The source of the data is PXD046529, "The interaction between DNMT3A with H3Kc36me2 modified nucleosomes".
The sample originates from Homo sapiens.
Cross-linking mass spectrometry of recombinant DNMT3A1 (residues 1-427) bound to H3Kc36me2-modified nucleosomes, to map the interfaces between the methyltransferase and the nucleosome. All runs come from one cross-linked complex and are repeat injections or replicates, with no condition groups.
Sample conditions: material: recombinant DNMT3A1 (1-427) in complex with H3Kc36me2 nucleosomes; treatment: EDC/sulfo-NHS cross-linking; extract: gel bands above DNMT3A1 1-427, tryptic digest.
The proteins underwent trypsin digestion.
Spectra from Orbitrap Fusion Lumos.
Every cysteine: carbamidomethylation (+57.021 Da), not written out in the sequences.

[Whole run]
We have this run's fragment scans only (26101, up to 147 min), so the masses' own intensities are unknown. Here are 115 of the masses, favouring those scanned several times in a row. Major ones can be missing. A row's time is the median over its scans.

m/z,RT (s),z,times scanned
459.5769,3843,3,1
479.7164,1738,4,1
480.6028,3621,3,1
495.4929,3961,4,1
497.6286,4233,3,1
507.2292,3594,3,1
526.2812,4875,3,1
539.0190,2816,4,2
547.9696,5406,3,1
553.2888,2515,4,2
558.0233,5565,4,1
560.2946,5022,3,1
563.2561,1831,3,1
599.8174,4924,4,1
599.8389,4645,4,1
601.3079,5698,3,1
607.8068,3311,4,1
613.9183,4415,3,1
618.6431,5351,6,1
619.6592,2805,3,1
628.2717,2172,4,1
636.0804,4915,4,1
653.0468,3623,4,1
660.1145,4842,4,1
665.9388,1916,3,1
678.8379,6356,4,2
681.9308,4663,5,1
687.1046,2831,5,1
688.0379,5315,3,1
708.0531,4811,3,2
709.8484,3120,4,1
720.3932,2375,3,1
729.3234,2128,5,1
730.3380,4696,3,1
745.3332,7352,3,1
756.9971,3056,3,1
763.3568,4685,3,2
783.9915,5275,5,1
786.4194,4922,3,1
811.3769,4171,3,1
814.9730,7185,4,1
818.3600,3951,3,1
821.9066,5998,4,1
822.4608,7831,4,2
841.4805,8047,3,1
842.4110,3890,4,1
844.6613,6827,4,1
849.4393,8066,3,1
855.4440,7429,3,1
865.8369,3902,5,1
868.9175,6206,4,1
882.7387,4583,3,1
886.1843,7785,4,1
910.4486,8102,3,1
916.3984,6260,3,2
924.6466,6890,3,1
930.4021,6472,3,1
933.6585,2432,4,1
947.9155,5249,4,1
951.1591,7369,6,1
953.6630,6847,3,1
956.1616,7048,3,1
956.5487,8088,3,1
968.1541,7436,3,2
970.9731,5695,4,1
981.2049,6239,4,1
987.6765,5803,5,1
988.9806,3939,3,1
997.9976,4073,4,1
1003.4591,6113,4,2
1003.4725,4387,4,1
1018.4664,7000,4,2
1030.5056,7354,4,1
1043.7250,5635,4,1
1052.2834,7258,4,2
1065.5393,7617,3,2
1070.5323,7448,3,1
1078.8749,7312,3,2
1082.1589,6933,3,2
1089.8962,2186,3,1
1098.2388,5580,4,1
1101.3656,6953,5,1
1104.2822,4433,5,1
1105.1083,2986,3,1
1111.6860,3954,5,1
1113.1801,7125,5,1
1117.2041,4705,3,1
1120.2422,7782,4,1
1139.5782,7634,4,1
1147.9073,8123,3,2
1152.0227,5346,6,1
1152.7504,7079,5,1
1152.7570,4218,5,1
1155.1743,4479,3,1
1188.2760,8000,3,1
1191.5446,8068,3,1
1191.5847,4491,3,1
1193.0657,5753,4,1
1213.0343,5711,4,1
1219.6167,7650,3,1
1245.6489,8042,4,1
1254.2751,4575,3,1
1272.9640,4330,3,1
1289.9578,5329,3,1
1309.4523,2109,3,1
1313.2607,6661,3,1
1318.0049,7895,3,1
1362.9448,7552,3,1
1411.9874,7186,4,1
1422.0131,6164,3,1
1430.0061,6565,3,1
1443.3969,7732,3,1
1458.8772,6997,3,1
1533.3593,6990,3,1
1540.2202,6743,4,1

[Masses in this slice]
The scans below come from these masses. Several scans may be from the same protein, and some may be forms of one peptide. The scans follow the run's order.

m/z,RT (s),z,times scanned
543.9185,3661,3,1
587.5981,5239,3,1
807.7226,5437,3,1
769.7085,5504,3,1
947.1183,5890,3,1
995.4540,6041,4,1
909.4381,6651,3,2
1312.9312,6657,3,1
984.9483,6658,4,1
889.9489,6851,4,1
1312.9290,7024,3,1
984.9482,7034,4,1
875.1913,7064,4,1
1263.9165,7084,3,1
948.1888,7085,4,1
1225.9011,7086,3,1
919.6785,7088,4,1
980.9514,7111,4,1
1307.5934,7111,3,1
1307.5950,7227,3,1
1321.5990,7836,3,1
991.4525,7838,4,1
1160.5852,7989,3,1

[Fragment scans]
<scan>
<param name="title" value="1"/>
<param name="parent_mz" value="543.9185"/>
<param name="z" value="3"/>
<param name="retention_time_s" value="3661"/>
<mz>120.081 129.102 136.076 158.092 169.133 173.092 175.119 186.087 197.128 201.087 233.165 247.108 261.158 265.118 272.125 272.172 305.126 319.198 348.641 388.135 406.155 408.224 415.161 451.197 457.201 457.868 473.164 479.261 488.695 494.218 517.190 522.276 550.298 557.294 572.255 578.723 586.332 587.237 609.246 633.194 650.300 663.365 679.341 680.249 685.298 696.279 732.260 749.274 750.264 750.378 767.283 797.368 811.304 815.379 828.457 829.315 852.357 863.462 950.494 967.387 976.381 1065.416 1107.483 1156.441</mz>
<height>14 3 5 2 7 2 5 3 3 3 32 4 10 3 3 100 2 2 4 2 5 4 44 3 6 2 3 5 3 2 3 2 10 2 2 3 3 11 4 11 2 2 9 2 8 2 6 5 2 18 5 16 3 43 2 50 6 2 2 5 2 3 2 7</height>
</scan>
Likeliest peptide: NADTDYSIAEAAFNK (prob. 0.99)
Peak annotations:
imm F	120.081
y1-H2O+	129.102
imm Y	136.076
a2+	158.092
b2+	186.087
y2+	261.158
y3+	408.224
y4+	479.261
b5+	517.190
y5+	550.298
y6+	679.341
b6+	680.249
b7-H2O+	749.274
b7-NH3+	750.264
y7+	750.378
b7+	767.283
p++	815.379
y8+	863.462
y9+	950.494

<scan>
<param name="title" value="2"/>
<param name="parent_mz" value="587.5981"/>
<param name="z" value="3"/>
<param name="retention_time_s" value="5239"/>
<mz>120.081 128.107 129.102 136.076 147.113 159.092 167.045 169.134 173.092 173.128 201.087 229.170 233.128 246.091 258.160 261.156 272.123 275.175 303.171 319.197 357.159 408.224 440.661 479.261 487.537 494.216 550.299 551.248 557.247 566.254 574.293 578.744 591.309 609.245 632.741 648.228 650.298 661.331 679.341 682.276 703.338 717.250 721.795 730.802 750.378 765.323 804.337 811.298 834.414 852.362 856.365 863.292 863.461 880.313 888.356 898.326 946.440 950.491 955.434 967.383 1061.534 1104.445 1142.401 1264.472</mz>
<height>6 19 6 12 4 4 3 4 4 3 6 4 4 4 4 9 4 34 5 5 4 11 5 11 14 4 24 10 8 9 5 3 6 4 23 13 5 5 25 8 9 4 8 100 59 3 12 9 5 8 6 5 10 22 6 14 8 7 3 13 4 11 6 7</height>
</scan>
Compared with scan 1, the neutral mass is about 131.04 Da heavier. Shared peaks include scan 1's y2+, y3+, y4+, y5+, y6+, y7+, y8+ and y9+. Moved by the same mass: that scan's b5+ to 648.228 (b6+ here), b6+ to 811.298 (b7+ here), b7+ to 898.326 (b8+ here).
Likeliest peptide: MNADTDYSIAEAAFNK (prob. 0.99)
Peak annotations:
imm F	120.081
y1-H2O+	129.102
imm Y	136.076
y1+	147.113
b2+	246.091
y2+	261.156
AEA internal	272.123
y3+	408.224
y4+	479.261
y5+	550.299
b6+	648.228
y6-H2O+	661.331
y6+	679.341
y7+	750.378
b7+	811.298
y8+	863.461
b8-H2O+	880.313
b8+	898.326
y9+	950.491

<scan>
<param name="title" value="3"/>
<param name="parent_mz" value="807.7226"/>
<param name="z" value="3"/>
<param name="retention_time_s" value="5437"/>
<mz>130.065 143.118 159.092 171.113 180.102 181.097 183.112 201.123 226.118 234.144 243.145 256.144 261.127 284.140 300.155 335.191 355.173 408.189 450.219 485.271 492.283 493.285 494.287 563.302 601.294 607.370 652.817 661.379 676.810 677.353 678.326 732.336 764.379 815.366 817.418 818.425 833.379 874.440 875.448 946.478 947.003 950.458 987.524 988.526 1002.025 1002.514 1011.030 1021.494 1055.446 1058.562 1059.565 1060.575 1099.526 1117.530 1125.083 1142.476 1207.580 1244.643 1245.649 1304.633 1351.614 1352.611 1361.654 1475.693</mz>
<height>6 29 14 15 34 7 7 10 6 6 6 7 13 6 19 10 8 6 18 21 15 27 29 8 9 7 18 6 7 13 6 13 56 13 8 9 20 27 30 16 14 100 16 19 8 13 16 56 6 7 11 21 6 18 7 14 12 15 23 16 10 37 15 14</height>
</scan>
Likeliest peptide: NKGETAMTINGPWAWSNIDTSK (prob. 0.99)
Peak annotations:
y3-H2O++	159.092
b2-NH3+	226.118
y2+	234.144
b2+	243.145
PW-CO internal	256.144
PW internal	284.140
y3+	335.191
b8-H2O++	408.189
y4+	450.219
y5+	563.302
b6+	601.294
y11++	652.817
y6+	677.353
b7+	732.336
y7+	764.379
b8-H2O+	815.366
b8+	833.379
b9+	946.478
y8+	950.458
y9+	1021.494
b11-H2O+	1099.526
b11+	1117.530
y10+	1207.580
y11+	1304.633
y12+	1361.654
y13+	1475.693

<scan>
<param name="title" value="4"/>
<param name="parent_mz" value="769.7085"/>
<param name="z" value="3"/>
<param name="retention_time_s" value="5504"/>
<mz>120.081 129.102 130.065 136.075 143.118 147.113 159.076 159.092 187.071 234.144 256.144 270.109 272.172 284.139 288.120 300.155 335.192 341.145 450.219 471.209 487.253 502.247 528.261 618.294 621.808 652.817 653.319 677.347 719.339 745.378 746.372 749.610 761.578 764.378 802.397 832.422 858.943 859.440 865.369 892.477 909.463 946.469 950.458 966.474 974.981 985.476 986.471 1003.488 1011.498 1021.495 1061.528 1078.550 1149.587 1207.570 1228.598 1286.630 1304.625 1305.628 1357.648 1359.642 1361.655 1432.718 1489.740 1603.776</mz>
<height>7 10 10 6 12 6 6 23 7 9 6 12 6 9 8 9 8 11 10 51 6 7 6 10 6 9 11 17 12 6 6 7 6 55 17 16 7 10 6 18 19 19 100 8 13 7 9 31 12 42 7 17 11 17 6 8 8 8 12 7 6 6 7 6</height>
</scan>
Compared with scan 3, this peptide measures about 114.04 Da lighter. Recurring here: scan 3's y6+, y7+, y8+, y9+, y10+, y11+, y11++ and y12+. Moved by the same mass: scan 3's b6+ to 487.253 (b5+ here), b7+ to 618.294 (b6+ here), b8+ to 719.339 (b7+ here), b9+ to 832.422 (b8+ here), b11+ to 1003.488 (b10+ here).
Likeliest peptide: KGETAMTINGPWAWSNIDTSK (prob. 0.99)
Peak annotations:
y1-H2O+	129.102
y1+	147.113
GE-CO internal	159.076
GE internal	187.071
y2+	234.144
PW-CO internal	256.144
GET-H2O internal	270.109
PW internal	284.139
GET internal	288.120
y3+	335.192
y4+	450.219
b5+	487.253
b10++	502.247
b6+	618.294
y11++	652.817
y11++ iso1	653.319
y6+	677.347
b7+	719.339
y7-H2O+	746.372
y7+	764.378
b8+	832.422
b9+	946.469
y8+	950.458
b10-H2O+	985.476
b10+	1003.488
y9+	1021.495
y10+	1207.570
b12+	1286.630
y11+	1304.625
y11+ iso1	1305.628
b13+	1357.648
y12+	1361.655

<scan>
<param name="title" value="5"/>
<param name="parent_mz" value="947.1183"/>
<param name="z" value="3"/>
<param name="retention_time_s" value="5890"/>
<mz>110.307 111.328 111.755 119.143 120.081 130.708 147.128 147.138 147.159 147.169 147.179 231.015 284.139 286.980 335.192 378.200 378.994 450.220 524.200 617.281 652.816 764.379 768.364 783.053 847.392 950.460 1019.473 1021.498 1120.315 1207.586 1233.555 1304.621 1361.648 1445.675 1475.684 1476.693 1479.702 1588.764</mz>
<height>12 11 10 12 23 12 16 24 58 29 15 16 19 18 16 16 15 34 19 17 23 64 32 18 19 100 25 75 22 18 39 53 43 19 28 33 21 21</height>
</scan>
Relative to scan 3, this peptide measures about 418.19 Da heavier. The peaks in common include that scan's y7+, y8+, y9+, y10+, y11+, y11++, y12+ and y13+. Shifted by that mass: that scan's b6+ to 1019.473 (b10+ here).
Likeliest peptide: EAAFNKGETAMTINGPWAWSNIDTSK (prob. 0.90)
Peak annotations:
imm F	120.081
PW internal	284.139
y3+	335.192
y4+	450.220
b12-H2O++	617.281
y11++	652.816
y7+	764.379
b15++	768.364
b8+	847.392
y8+	950.460
b10+	1019.473
y9+	1021.498
y10+	1207.586
b12-H2O+	1233.555
y11+	1304.621
y12+	1361.648
y13+	1475.684
y13+ iso1	1476.693
y14+	1588.764

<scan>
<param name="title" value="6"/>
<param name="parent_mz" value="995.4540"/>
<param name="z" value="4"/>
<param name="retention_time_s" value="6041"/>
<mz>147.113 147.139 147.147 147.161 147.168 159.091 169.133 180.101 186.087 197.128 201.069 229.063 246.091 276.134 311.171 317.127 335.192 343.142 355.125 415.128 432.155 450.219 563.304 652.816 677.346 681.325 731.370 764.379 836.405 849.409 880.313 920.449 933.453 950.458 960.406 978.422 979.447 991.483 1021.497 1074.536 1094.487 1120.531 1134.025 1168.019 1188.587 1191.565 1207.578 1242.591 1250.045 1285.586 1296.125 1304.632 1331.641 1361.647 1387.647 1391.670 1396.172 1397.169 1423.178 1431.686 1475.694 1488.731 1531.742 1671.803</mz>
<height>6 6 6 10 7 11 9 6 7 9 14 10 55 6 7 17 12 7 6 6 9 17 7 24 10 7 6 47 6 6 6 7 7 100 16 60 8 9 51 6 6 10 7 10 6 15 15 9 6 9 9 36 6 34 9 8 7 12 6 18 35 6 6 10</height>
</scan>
Relative to scan 5, this peptide measures about 1139.45 Da heavier. Recurring here: that scan's y7+, y8+, y9+, y10+, y11+, y11++, y12+ and y13+.
Likeliest peptide: MNADTDYSIAEAAFNK[Acetyl]GETAM[Oxidation]TINGPWAWSNIDTSK (prob. 0.90)
Peak annotations:
y1+	147.113
imm W	159.091
NA internal	186.087
b2-NH3+	229.063
b2+	246.091
b3+	317.127
y3+	335.192
b4-NH3+	415.128
b4+	432.155
y4+	450.219
y5+	563.304
y11++	652.816
y6+	677.346
y12++	681.325
y7+	764.379
y15-H2O++	836.405
b8-H2O+	880.313
y8+	950.458
p-CH4SO++++	979.447
y9+	1021.497
y10+	1207.578
y11+	1304.632
y12+	1361.647
y13+	1475.694
y15-H2O+	1671.803

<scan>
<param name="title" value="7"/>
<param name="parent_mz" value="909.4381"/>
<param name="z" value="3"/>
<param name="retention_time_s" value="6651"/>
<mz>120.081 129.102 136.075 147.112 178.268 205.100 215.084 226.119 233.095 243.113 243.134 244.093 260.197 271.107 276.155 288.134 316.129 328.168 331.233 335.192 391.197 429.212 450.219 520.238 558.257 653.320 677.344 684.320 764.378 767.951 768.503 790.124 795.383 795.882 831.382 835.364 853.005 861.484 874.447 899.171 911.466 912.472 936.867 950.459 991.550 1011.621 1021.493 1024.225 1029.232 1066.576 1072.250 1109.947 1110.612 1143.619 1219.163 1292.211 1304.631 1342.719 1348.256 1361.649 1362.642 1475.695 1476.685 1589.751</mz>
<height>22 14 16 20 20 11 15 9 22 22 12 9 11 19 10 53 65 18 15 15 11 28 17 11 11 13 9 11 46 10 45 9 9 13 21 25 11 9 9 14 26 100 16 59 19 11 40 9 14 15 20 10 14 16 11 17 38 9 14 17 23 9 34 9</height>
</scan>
Compared with scan 5, the neutral mass is about 113.04 Da lighter. The peaks in common include that scan's y3+, y4+, y7+, y8+, y9+, y11+, y12+ and y13+.
Likeliest peptide: AAFNKGETAM[Oxidation]TINGPWAWSNIDTSK (prob. 0.90)
Peak annotations:
imm F	120.081
y1-H2O+	129.102
y1+	147.112
y3+	335.192
y4+	450.219
y6+	677.344
y7+	764.378
y8+	950.459
y9+	1021.493
y11+	1304.631
y12+	1361.649
y12+ iso1	1362.642
y13+	1475.695

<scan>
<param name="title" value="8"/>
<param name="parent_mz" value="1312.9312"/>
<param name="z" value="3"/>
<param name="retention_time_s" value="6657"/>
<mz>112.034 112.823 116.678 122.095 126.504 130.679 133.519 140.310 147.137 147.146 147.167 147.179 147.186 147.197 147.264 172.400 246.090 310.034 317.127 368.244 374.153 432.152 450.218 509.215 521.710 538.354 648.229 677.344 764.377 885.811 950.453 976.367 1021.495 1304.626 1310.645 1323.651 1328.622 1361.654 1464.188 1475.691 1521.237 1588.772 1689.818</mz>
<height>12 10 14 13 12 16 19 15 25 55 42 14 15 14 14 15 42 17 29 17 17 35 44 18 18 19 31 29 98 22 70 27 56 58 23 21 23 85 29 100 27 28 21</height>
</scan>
Compared with scan 6, this peptide measures about 42.02 Da lighter. The peaks in common include scan 6's y4+, y6+, y7+, y8+, y9+, y11+, y12+ and y13+.
Likeliest peptide: MNADTDYSIAEAAFNKGETAM[Oxidation]TINGPWAWSNIDTSK (prob. 0.90)
Peak annotations:
b2+	246.090
b3+	317.127
b4+	432.152
y4+	450.218
b6+	648.229
y6+	677.344
y7+	764.377
y8+	950.453
y9+	1021.495
y11+	1304.626
y12+	1361.654
y13+	1475.691
y14+	1588.772
y15+	1689.818

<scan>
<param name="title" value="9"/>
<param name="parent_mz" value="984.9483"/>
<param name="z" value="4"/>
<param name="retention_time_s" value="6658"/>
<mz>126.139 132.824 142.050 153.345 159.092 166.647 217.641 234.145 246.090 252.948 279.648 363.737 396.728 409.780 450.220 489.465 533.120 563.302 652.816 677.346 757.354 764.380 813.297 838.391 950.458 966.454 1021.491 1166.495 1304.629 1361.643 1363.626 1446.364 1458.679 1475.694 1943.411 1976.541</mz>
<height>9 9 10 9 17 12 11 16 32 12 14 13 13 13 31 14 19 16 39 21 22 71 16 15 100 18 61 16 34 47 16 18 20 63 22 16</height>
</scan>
The same neutral mass as scan 8, at another charge and at about the same time. The peaks in common include that scan's y4+, y6+, y7+, y8+, y9+, y11+, y12+ and y13+.
Likeliest peptide: MNADTDYSIAEAAFNKGETAM[Oxidation]TINGPWAWSNIDTSK (prob. 0.90)
Peak annotations:
y3-H2O++	159.092
y2+	234.145
b2+	246.090
y4+	450.220
y5+	563.302
y11++	652.816
y6+	677.346
y7+	764.380
y8+	950.458
y9+	1021.491
b22-NH3++	1166.495
y11+	1304.629
y12+	1361.643
y13-NH3+	1458.679
y13+	1475.694

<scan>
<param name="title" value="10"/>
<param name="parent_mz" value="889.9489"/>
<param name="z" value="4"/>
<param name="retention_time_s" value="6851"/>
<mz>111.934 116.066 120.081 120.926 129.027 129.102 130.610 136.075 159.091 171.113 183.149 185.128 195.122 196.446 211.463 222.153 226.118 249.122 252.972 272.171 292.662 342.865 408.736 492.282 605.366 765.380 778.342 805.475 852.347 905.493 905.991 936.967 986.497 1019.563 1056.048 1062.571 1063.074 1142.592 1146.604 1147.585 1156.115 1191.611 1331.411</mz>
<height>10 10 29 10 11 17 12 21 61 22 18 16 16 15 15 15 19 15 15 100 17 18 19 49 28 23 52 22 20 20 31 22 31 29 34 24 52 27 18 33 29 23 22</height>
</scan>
Likeliest peptide: GETAM[Oxidation]TINGPWAWSNIDTSK[Acetyl]VNYGVTVLPTFK via the M+1 peak (prob. 0.55) / GETAM[Oxidation]TIN[Deamidated]GPWAWSNIDTSK[Acetyl]VNYGVTVLPTFK (prob. 0.10) / other (prob. 0.35)
The extra dalton could be deamidation or an isotope peak.
Peak annotations under the best match:
imm F	120.081
y1-H2O+	129.102
imm Y	136.075
imm W	159.091
y4+	492.282
y5+	605.366
y7+	805.475
y16++	905.991
y18++	1019.563
y19++	1063.074
y20-NH3++	1147.585
y20++	1156.115
y21++	1191.611

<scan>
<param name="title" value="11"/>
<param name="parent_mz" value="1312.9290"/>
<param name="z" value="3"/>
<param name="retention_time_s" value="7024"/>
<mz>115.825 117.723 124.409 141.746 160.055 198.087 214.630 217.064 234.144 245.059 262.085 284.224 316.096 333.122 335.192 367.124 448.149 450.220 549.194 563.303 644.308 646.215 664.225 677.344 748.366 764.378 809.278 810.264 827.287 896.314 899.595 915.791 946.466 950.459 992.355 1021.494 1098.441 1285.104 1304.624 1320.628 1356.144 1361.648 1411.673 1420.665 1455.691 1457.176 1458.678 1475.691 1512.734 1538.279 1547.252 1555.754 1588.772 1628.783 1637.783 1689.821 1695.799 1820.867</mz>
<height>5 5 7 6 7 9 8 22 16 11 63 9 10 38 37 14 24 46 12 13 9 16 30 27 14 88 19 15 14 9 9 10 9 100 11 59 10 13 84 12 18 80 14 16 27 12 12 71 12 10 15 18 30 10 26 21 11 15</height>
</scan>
The same neutral mass as scan 9, at another charge, but 6 min later. A modification may sit on another residue here, which would move the fragments between the two sites. The peaks in common include that scan's y5+, y6+, y7+, y8+, y9+, y11+, y12+ and y13+.
Likeliest peptide: M[Oxidation]NADTDYSIAEAAFNKGETAMTINGPWAWSNIDTSK (prob. 0.99)
Peak annotations:
b2-CH4SO+	198.087
y2+	234.144
b2-NH3+	245.059
b2+	262.085
b3-NH3+	316.096
b3+	333.122
y3+	335.192
b4+	448.149
y4+	450.220
b5+	549.194
y5+	563.303
y11-NH3++	644.308
b6-H2O+	646.215
b6+	664.225
y6+	677.344
y7+	764.378
b7-H2O+	809.278
b7-NH3+	810.264
b7+	827.287
b8-H2O+	896.314
y8+	950.459
y9+	1021.494
b10+	1098.441
y11+	1304.624
y12+	1361.648
y27++	1455.691
y13+	1475.691
y29++	1555.754
y14+	1588.772
y15+	1689.821
y16+	1820.867

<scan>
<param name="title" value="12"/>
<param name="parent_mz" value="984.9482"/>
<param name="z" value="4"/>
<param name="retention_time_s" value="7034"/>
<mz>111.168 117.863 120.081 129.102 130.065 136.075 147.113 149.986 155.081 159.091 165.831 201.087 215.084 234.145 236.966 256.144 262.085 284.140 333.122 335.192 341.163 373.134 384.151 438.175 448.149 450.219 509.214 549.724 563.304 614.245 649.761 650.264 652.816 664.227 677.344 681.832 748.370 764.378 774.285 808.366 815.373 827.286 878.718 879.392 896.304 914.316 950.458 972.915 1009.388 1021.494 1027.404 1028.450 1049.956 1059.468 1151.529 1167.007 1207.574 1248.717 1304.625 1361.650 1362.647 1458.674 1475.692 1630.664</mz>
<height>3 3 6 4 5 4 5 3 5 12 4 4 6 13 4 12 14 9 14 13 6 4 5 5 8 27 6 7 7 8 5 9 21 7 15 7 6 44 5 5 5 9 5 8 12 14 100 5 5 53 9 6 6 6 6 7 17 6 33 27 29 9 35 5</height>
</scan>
The same precursor as scan 9, but 6 min later. A modification may sit on another residue here, which would move the fragments between the two sites. The peaks in common include that scan's y6+, y7+, y8+, y9+, y11+, y11++, y12+ and y13+.
Likeliest peptide: M[Oxidation]NADTDYSIAEAAFNKGETAMTINGPWAWSNIDTSK (prob. 0.99)
Peak annotations:
imm F	120.081
y1-H2O+	129.102
imm Y	136.075
y1+	147.113
GP internal	155.081
imm W	159.091
AE internal	201.087
y2+	234.145
PW-CO internal	256.144
b2+	262.085
PW internal	284.140
b3+	333.122
y3+	335.192
GPW internal	341.163
b4-CH4SO+	384.151
b4+	448.149
y4+	450.219
y5+	563.304
y11++	652.816
b6+	664.227
y6+	677.344
y7+	764.378
b7+	827.286
b8-H2O+	896.304
b8+	914.316
y8+	950.458
b18++	972.915
b9-H2O+	1009.388
y9+	1021.494
b9+	1027.404
b20-H2O++	1049.956
y10+	1207.574
y11+	1304.625
y12+	1361.650
y12+ iso1	1362.647
y13-NH3+	1458.674
y13+	1475.692
b15+	1630.664

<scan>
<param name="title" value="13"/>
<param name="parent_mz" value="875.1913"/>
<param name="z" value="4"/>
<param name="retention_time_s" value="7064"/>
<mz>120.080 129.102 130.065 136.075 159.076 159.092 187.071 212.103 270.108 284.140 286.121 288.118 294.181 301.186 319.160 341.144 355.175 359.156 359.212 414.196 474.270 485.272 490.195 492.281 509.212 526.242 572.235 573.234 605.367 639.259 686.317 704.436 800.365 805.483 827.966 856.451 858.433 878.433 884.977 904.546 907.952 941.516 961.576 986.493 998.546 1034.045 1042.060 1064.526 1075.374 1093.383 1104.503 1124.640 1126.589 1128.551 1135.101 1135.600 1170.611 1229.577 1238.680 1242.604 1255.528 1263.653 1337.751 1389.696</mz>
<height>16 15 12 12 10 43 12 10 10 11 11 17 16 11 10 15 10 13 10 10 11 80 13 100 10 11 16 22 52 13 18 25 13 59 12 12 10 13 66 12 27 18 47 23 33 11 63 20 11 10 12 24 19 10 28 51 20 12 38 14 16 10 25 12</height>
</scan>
Likeliest peptide: GETAMTINGPWAWSNIDTSKVNYGVTVLPTFK (prob. 0.99)
Peak annotations:
imm F	120.080
y1-H2O+	129.102
imm Y	136.075
a2+	159.076
imm W	159.092
b2+	187.071
b3-H2O+	270.108
PW internal	284.140
b3+	288.118
y2+	294.181
b4-H2O+	341.144
PWA internal	355.175
b4+	359.156
y4-H2O+	474.270
b5+	490.195
y4+	492.281
b6-H2O+	573.234
y5+	605.367
b7-H2O+	686.317
y6+	704.436
b8-H2O+	800.365
y7+	805.483
y16++	884.977
y8+	904.546
y17++	941.516
y9+	961.576
y18++	998.546
y19++	1042.060
y10+	1124.640
y20-NH3++	1126.589
y20++	1135.101
y20++ iso1	1135.600
y21++	1170.611
b12+	1229.577
y11+	1238.680
y22++	1263.653
y12+	1337.751

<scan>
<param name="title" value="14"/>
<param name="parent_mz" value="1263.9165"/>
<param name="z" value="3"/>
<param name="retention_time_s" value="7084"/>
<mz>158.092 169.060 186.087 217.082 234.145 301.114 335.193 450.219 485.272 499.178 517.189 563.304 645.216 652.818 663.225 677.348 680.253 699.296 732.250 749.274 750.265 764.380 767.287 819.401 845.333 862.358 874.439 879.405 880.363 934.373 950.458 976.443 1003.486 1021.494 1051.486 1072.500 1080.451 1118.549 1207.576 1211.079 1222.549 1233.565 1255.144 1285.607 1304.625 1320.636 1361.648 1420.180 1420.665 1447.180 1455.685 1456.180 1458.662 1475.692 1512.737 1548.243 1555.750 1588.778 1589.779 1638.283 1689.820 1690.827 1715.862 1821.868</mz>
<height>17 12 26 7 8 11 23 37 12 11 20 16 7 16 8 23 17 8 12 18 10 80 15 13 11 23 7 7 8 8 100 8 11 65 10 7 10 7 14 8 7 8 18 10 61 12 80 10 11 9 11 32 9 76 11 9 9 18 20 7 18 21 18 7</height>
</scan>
Against scan 5, the neutral mass is about 950.39 Da heavier. Recurring here: scan 5's y8+, y9+, y10+, y11+, y11++, y12+, y13+ and y14+.
Likeliest peptide: NADTDYSIAEAAFNKGETAMTINGPWAWSNIDTSK (prob. 0.99)
Peak annotations:
a2+	158.092
b2-NH3+	169.060
b2+	186.087
DT internal	217.082
y2+	234.145
b3+	301.114
y3+	335.193
y4+	450.219
b5-H2O+	499.178
b5+	517.189
y5+	563.304
y11++	652.818
b6-NH3+	663.225
y6+	677.348
b6+	680.253
b7-H2O+	749.274
b7-NH3+	750.265
y7+	764.380
b7+	767.287
b8-H2O+	862.358
b8+	880.363
b9-NH3+	934.373
y8+	950.458
b19-H2O++	976.443
y9-H2O+	1003.486
y9+	1021.494
b10+	1080.451
y10+	1207.576
y22++	1211.079
y11+	1304.625
y12+	1361.648
y26++	1420.180
y27-NH3++	1447.180
y27++	1455.685
y27++ iso1	1456.180
y13-NH3+	1458.662
y13+	1475.692
y29++	1555.750
y14+	1588.778
y14+ iso1	1589.779
y15+	1689.820
y15+ iso1	1690.827

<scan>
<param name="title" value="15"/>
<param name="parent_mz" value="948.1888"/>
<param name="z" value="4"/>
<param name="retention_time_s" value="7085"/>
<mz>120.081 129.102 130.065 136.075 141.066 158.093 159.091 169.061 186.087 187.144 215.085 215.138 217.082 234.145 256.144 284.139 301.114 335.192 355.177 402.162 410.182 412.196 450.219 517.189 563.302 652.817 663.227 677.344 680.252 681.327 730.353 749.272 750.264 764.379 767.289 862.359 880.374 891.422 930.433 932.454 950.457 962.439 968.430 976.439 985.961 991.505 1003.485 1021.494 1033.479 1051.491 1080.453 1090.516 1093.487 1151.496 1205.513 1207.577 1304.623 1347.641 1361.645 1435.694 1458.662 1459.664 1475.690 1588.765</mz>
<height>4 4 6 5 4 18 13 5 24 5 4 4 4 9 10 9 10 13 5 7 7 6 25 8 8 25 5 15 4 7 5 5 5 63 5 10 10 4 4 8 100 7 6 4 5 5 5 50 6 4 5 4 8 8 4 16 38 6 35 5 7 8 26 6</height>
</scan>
Same neutral mass as scan 14, in a different charge state and at about the same time. Recurring here: that scan's y8+, y9+, y10+, y11+, y11++, y12+, y13+ and y14+.
Likeliest peptide: NADTDYSIAEAAFNKGETAMTINGPWAWSNIDTSK (prob. 0.99)
Peak annotations:
imm F	120.081
y1-H2O+	129.102
imm Y	136.075
a2+	158.093
b2-NH3+	169.061
b2+	186.087
TI-CO internal	187.144
TI internal	215.138
DT internal	217.082
y2+	234.145
PW-CO internal	256.144
PW internal	284.139
b3+	301.114
y3+	335.192
PWA internal	355.177
b4+	402.162
GPWA internal	412.196
y4+	450.219
b5+	517.189
y5+	563.302
y11++	652.817
b6-NH3+	663.227
y6+	677.344
b6+	680.252
y12++	681.327
b7-H2O+	749.272
b7-NH3+	750.264
y7+	764.379
b7+	767.289
b8-H2O+	862.359
b8+	880.374
y8-H2O+	932.454
y8+	950.457
b19-H2O++	976.439
y9-H2O+	1003.485
y9+	1021.494
b10+	1080.453
y10+	1207.577
y11+	1304.623
y12+	1361.645
y13-NH3+	1458.662
y13-NH3+ iso1	1459.664
y13+	1475.690
y14+	1588.765

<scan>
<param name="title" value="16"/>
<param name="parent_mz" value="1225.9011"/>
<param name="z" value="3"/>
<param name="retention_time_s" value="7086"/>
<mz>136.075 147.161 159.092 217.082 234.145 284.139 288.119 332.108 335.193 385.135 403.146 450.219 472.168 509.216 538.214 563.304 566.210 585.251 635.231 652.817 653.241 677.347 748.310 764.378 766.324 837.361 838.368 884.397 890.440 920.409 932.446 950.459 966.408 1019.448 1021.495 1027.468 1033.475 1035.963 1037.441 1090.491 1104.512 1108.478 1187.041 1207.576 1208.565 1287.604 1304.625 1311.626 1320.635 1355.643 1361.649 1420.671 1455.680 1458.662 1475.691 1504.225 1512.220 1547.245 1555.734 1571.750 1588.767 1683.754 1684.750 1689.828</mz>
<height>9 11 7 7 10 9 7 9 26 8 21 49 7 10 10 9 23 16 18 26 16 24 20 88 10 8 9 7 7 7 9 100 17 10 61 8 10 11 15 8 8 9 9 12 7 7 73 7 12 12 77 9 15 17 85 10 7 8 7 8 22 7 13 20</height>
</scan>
Compared with scan 15, the neutral mass is about 114.04 Da lighter. Shared peaks include that scan's y8+, y9+, y10+, y11+, y11++, y12+, y13+ and y14+. Shifted by that mass: that scan's b4+ to 288.119 (b3+ here), b5+ to 403.146 (b4+ here), b6+ to 566.210 (b5+ here), b7+ to 653.241 (b6+ here), b8+ to 766.324 (b7+ here).
Likeliest peptide: ADTDYSIAEAAFNKGETAMTINGPWAWSNIDTSK (prob. 0.99)
Peak annotations:
imm Y	136.075
DT internal	217.082
y2+	234.145
PW internal	284.139
b3+	288.119
DTD internal	332.108
y3+	335.193
b4-H2O+	385.135
b4+	403.146
y4+	450.219
a5+	538.214
y5+	563.304
b5+	566.210
b6-H2O+	635.231
y11++	652.817
b6+	653.241
y6+	677.347
b7-H2O+	748.310
y7+	764.378
b7+	766.324
b8+	837.361
y8-H2O+	932.446
y8+	950.459
b9+	966.408
y9+	1021.495
b10+	1037.441
b11+	1108.478
y10+	1207.576
y11-NH3+	1287.604
y11+	1304.625
y24-NH3++	1311.626
y25++	1355.643
y12+	1361.649
y27++	1455.680
y13-NH3+	1458.662
y13+	1475.691
y28++	1512.220
y29-NH3++	1547.245
y29++	1555.734
y14-NH3+	1571.750
y14+	1588.767
b16+	1683.754
b16+ iso1	1684.750
y15+	1689.828

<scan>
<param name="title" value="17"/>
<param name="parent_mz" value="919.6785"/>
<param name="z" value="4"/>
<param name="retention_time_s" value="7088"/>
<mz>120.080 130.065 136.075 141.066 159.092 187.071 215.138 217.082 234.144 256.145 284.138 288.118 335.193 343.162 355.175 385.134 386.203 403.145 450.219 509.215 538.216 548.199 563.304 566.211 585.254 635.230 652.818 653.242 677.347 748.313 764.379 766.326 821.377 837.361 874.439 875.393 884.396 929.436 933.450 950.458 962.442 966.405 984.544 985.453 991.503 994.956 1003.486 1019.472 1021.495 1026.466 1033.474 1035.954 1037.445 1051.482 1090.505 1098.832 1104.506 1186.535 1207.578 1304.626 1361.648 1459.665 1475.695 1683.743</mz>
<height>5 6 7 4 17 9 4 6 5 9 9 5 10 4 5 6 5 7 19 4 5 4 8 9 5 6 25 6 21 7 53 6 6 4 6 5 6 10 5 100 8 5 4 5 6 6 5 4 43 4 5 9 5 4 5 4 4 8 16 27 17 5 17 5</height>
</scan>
The same neutral mass as scan 16, in a different charge state and at about the same time. Recurring here: scan 16's y7+, y8+, y9+, y10+, y11+, y11++, y12+ and y13+.
Likeliest peptide: ADTDYSIAEAAFNKGETAMTINGPWAWSNIDTSK (prob. 0.99)
Peak annotations:
imm F	120.080
imm Y	136.075
b2+	187.071
TI internal	215.138
DT internal	217.082
y2+	234.144
PW-CO internal	256.145
PW internal	284.138
b3+	288.118
y3+	335.193
NID internal	343.162
PWA internal	355.175
b4-H2O+	385.134
TING internal	386.203
b4+	403.145
y4+	450.219
a5+	538.216
b5-H2O+	548.199
y5+	563.304
b5+	566.211
b6-H2O+	635.230
y11++	652.818
b6+	653.242
y6+	677.347
b7-H2O+	748.313
y7+	764.379
b7+	766.326
b8+	837.361
b17-NH3++	884.396
y8+	950.458
b9+	966.405
y9-H2O+	1003.486
y9+	1021.495
b20-NH3++	1035.954
b10+	1037.445
b23++	1186.535
y10+	1207.578
y11+	1304.626
y12+	1361.648
y13+	1475.695
b16+	1683.743

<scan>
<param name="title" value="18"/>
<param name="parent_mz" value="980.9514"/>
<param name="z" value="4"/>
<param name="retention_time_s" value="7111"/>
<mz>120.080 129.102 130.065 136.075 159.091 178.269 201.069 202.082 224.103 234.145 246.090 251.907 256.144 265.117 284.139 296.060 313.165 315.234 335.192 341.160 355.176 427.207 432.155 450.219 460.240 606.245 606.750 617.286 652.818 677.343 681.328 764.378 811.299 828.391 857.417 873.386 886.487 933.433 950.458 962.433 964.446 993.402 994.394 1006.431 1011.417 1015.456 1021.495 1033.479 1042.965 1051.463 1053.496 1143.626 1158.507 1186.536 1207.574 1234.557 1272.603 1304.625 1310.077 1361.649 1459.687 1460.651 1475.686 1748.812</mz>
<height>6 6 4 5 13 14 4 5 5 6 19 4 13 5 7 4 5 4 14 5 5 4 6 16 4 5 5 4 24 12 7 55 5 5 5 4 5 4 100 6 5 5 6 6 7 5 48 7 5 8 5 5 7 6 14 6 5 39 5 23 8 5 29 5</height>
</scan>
Compared with scan 12, this peptide measures about 15.99 Da lighter. Recurring here: scan 12's y7+, y8+, y9+, y10+, y11+, y11++, y12+ and y13+. Shifted by that mass: scan 12's b2+ to 246.090, b4+ to 432.155, b7+ to 811.299, b9+ to 1011.417.
Likeliest peptide: MNADTDYSIAEAAFNKGETAMTINGPWAWSNIDTSK (prob. 0.90)
Peak annotations:
imm F	120.080
y1-H2O+	129.102
imm Y	136.075
imm W	159.091
SN internal	202.082
y2+	234.145
b2+	246.090
PW-CO internal	256.144
PW internal	284.139
y3+	335.192
GPW internal	341.160
PWA internal	355.176
b4+	432.155
y4+	450.219
y11++	652.818
y6+	677.343
y12++	681.328
y7+	764.378
b7+	811.299
y8-NH3+	933.433
y8+	950.458
b9-H2O+	993.402
b19-H2O++	1006.431
b9+	1011.417
y9+	1021.495
y10+	1207.574
y11+	1304.625
y12+	1361.649
y13+	1475.686

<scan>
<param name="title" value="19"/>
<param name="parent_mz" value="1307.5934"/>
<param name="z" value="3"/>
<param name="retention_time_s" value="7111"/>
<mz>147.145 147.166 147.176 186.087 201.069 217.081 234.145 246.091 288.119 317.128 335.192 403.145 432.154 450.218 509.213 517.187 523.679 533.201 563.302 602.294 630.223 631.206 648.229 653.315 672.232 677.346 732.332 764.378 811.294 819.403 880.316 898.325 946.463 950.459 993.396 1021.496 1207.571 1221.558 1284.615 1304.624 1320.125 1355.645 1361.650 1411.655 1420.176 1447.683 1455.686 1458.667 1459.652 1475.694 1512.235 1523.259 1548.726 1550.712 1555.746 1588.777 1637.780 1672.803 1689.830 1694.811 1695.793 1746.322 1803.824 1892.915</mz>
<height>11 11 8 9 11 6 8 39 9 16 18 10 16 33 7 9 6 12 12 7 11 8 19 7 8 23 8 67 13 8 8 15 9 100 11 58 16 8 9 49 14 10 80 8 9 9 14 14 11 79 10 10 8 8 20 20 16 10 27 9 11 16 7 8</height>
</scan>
The same neutral mass as scan 18, in a different charge state and at about the same time. Shared peaks include scan 18's y6+, y7+, y8+, y9+, y10+, y11+, y12+ and y13+.
Likeliest peptide: MNADTDYSIAEAAFNKGETAMTINGPWAWSNIDTSK (prob. 0.99)
Peak annotations:
NA internal	186.087
DT internal	217.081
y2+	234.145
b2+	246.091
ADT internal	288.119
b3+	317.128
y3+	335.192
ADTD internal	403.145
b4+	432.154
y4+	450.218
b5+	533.201
y5+	563.302
b6-H2O+	630.223
b6-NH3+	631.206
b6+	648.229
y6+	677.346
y7+	764.378
b7+	811.294
b8-H2O+	880.316
b8+	898.325
y17++	946.463
y8+	950.459
b9-H2O+	993.396
y9+	1021.496
y10+	1207.571
y23++	1284.615
y11+	1304.624
y24++	1320.125
y25++	1355.645
y12+	1361.650
y26-NH3++	1411.655
y26++	1420.176
y27++	1455.686
y13-NH3+	1458.667
y13+	1475.694
y28++	1512.235
y29++	1555.746
y14+	1588.777
y15-NH3+	1672.803
y15+	1689.830
y31++	1694.811
y16-NH3+	1803.824

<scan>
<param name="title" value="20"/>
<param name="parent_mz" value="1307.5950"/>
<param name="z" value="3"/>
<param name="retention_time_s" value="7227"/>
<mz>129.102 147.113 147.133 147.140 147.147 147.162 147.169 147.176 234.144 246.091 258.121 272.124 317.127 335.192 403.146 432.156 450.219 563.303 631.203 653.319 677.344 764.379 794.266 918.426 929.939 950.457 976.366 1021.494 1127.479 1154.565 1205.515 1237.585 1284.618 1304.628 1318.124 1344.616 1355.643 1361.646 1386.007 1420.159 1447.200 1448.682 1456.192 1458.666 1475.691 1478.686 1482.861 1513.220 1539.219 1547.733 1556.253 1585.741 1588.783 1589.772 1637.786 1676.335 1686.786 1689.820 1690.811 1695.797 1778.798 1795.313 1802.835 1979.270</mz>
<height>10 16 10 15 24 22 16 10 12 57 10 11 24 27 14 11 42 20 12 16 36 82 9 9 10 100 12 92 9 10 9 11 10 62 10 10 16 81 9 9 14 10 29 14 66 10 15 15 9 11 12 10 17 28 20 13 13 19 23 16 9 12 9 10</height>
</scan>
Same precursor as scan 19, but 2 min later. Shared peaks include scan 19's y11+, y12+, y13+, y14+, y15+, y23++, y25++ and y26++.
Likeliest peptide: MNADTDYSIAEAAFNKGETAMTINGPWAWSNIDTSK (prob. 0.99)
Peak annotations:
y1-H2O+	129.102
y1+	147.113
y2+	234.144
b2+	246.091
WA internal	258.121
AEA internal	272.124
b3+	317.127
y3+	335.192
ADTD internal	403.146
b4+	432.156
y4+	450.219
y5+	563.303
b6-NH3+	631.203
y6+	677.344
y7+	764.379
b7-NH3+	794.266
y8+	950.457
y9+	1021.494
y23++	1284.618
y11+	1304.628
y12-NH3+	1344.616
y25++	1355.643
y12+	1361.646
y26++	1420.159
y13-NH3+	1458.666
y13+	1475.691
y14+	1588.783
y15+	1689.820
y15+ iso1	1690.811
y33++	1802.835

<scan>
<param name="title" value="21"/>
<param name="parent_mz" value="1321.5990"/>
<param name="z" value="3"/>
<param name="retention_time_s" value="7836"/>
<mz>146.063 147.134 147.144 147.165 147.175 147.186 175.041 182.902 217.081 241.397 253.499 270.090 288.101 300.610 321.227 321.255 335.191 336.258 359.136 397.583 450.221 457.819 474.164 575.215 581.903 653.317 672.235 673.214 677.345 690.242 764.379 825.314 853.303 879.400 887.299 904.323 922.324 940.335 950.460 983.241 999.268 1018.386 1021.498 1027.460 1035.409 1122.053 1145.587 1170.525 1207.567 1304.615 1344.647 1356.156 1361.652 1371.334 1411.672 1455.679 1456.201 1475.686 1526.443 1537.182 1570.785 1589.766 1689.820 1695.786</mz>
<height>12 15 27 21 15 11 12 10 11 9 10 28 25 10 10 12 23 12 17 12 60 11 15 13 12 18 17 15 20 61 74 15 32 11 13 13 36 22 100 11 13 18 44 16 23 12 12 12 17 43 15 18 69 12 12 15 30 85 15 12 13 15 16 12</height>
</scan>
Compared with scan 6, the neutral mass is about 16.01 Da lighter. The peaks in common include scan 6's y6+, y7+, y8+, y9+, y10+, y11+, y12+ and y13+.
Likeliest peptide: [Acetyl]-MNADTDYSIAEAAFNKGETAMTINGPWAWSNIDTSK (prob. 0.99)
Peak annotations:
a1+	146.063
DT internal	217.081
b2-H2O+	270.090
b2+	288.101
y3+	335.191
b3+	359.136
y4+	450.221
b4+	474.164
b5+	575.215
b6-H2O+	672.235
b6-NH3+	673.214
y6+	677.345
b6+	690.242
y7+	764.379
a7+	825.314
b7+	853.303
b8-H2O+	922.324
b8+	940.335
y8+	950.460
y9+	1021.498
b19-H2O++	1027.460
b9-H2O+	1035.409
y10+	1207.567
y11+	1304.615
y12-NH3+	1344.647
y12+	1361.652
y26-NH3++	1411.672
y27++	1455.679
y13+	1475.686
y14-H2O+	1570.785
y15+	1689.820

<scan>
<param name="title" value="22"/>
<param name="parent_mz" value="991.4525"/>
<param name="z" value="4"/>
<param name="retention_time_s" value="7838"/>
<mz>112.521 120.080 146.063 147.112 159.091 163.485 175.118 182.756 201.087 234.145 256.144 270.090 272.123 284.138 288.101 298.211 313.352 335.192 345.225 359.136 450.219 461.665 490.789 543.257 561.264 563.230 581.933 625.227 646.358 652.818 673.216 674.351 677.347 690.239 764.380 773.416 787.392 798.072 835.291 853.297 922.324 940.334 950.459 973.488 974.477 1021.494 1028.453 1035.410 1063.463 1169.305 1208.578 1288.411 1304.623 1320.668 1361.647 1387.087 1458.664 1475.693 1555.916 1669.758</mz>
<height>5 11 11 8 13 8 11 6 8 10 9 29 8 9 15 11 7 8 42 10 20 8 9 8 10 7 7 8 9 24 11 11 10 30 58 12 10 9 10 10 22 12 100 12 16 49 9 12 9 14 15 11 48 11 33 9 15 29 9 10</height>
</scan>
Same neutral mass as scan 21, in a different charge state and at about the same time. Shared peaks include scan 21's y4+, y6+, y7+, y8+, y9+, y11+, y12+ and y13+.
Likeliest peptide: [Acetyl]-MNADTDYSIAEAAFNKGETAMTINGPWAWSNIDTSK (prob. 0.90)
Peak annotations:
imm F	120.080
a1+	146.063
y1+	147.112
imm W	159.091
AE internal	201.087
y2+	234.145
PW-CO internal	256.144
b2-H2O+	270.090
AEA internal	272.123
PW internal	284.138
b2+	288.101
y3+	335.192
b3+	359.136
y4+	450.219
y11++	652.818
b6-NH3+	673.216
y6+	677.347
b6+	690.239
y7+	764.380
b7-H2O+	835.291
b7+	853.297
b8-H2O+	922.324
b8+	940.334
y8+	950.459
y9+	1021.494
b9-H2O+	1035.410
b20-NH3++	1063.463
y11+	1304.623
y12+	1361.647
y13-NH3+	1458.664
y13+	1475.693

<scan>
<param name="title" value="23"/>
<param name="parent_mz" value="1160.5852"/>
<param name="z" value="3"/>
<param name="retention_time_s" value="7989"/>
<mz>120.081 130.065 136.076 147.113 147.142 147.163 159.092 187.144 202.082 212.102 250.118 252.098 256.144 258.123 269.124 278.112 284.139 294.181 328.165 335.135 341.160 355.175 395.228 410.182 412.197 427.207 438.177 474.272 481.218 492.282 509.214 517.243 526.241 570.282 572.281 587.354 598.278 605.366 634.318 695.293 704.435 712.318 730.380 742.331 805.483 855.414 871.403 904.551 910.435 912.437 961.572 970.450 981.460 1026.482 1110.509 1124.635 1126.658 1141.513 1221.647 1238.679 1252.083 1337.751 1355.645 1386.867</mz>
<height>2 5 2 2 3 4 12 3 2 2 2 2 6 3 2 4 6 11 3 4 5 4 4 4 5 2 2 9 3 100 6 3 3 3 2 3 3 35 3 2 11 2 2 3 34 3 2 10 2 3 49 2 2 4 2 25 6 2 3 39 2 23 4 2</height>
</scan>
Likeliest peptide: GE[Dehydrated]TAMTINGPWAWSNIDTSKVNYGVTVLPTFK (prob. 0.20) / GET[Dehydrated]AMTINGPWAWSNIDTSKVNYGVTVLPTFK (prob. 0.15) / other (prob. 0.65)
Too few site-determining ions to place the modification firmly.
Peak annotations under the best match:
imm F	120.081
imm Y	136.076
y1+	147.113
imm W	159.092
SN internal	202.082
NY-CO internal	250.118
b3-H2O+	252.098
PW-CO internal	256.144
WA internal	258.123
NGP internal	269.124
NY internal	278.112
PW internal	284.139
y2+	294.181
NYG internal	335.135
GPW internal	341.160
PWA internal	355.175
y3+	395.228
GPWA internal	412.197
y4-H2O+	474.272
y4+	492.282
y5-H2O+	587.354
y5+	605.366
y6+	704.435
PWAWSN internal	742.331
y7+	805.483
y8+	904.551
y9+	961.572
y10+	1124.635
y11-NH3+	1221.647
y11+	1238.679
y12+	1337.751

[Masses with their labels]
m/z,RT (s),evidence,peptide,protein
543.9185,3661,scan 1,NADTDYSIAEAAFNK,malE
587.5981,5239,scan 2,MNADTDYSIAEAAFNK,malE
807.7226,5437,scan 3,NKGETAMTINGPWAWSNIDTSK,malE
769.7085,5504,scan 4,KGETAMTINGPWAWSNIDTSK,malE
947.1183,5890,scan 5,EAAFNKGETAMTINGPWAWSNIDTSK,malE
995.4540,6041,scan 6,MNADTDYSIAEAAFNK[Acetyl]GETAM[Oxidation]TINGPWAWSNIDTSK,malE
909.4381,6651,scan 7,AAFNKGETAM[Oxidation]TINGPWAWSNIDTSK,malE
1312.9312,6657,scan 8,MNADTDYSIAEAAFNKGETAM[Oxidation]TINGPWAWSNIDTSK,malE
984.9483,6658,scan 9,MNADTDYSIAEAAFNKGETAM[Oxidation]TINGPWAWSNIDTSK,malE
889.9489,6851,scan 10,GETAM[Oxidation]TINGPWAWSNIDTSK[Acetyl]VNYGVTVLPTFK via the M+1 peak (uncertain),"malE, if the peptide is right"
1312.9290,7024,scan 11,M[Oxidation]NADTDYSIAEAAFNKGETAMTINGPWAWSNIDTSK,malE
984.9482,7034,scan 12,M[Oxidation]NADTDYSIAEAAFNKGETAMTINGPWAWSNIDTSK,malE
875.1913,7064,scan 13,GETAMTINGPWAWSNIDTSKVNYGVTVLPTFK,malE
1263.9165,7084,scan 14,NADTDYSIAEAAFNKGETAMTINGPWAWSNIDTSK,malE
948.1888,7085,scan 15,NADTDYSIAEAAFNKGETAMTINGPWAWSNIDTSK,malE
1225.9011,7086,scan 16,ADTDYSIAEAAFNKGETAMTINGPWAWSNIDTSK,malE
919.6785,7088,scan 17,ADTDYSIAEAAFNKGETAMTINGPWAWSNIDTSK,malE
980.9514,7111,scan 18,MNADTDYSIAEAAFNKGETAMTINGPWAWSNIDTSK,malE
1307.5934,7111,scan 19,MNADTDYSIAEAAFNKGETAMTINGPWAWSNIDTSK,malE
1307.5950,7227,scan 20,MNADTDYSIAEAAFNKGETAMTINGPWAWSNIDTSK,malE
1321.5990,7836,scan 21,[Acetyl]-MNADTDYSIAEAAFNKGETAMTINGPWAWSNIDTSK,malE
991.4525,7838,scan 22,[Acetyl]-MNADTDYSIAEAAFNKGETAMTINGPWAWSNIDTSK,malE
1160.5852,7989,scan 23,GE[Dehydrated]TAMTINGPWAWSNIDTSKVNYGVTVLPTFK (only a guess),"malE, if the peptide is right"

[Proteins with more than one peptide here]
- Scans 1, 2, 3, 4, 5, 6, 7, 8, 9, 11, 12, 13, 14, 15, 16, 17, 18, 19, 20, 21 and 22: 10 peptides of Maltose/maltodextrin-binding periplasmic protein (malE, P0AEX9, Escherichia coli). These scans cover residues 230-277 of its 396 residues. Scans 10 and 23 may belong here too.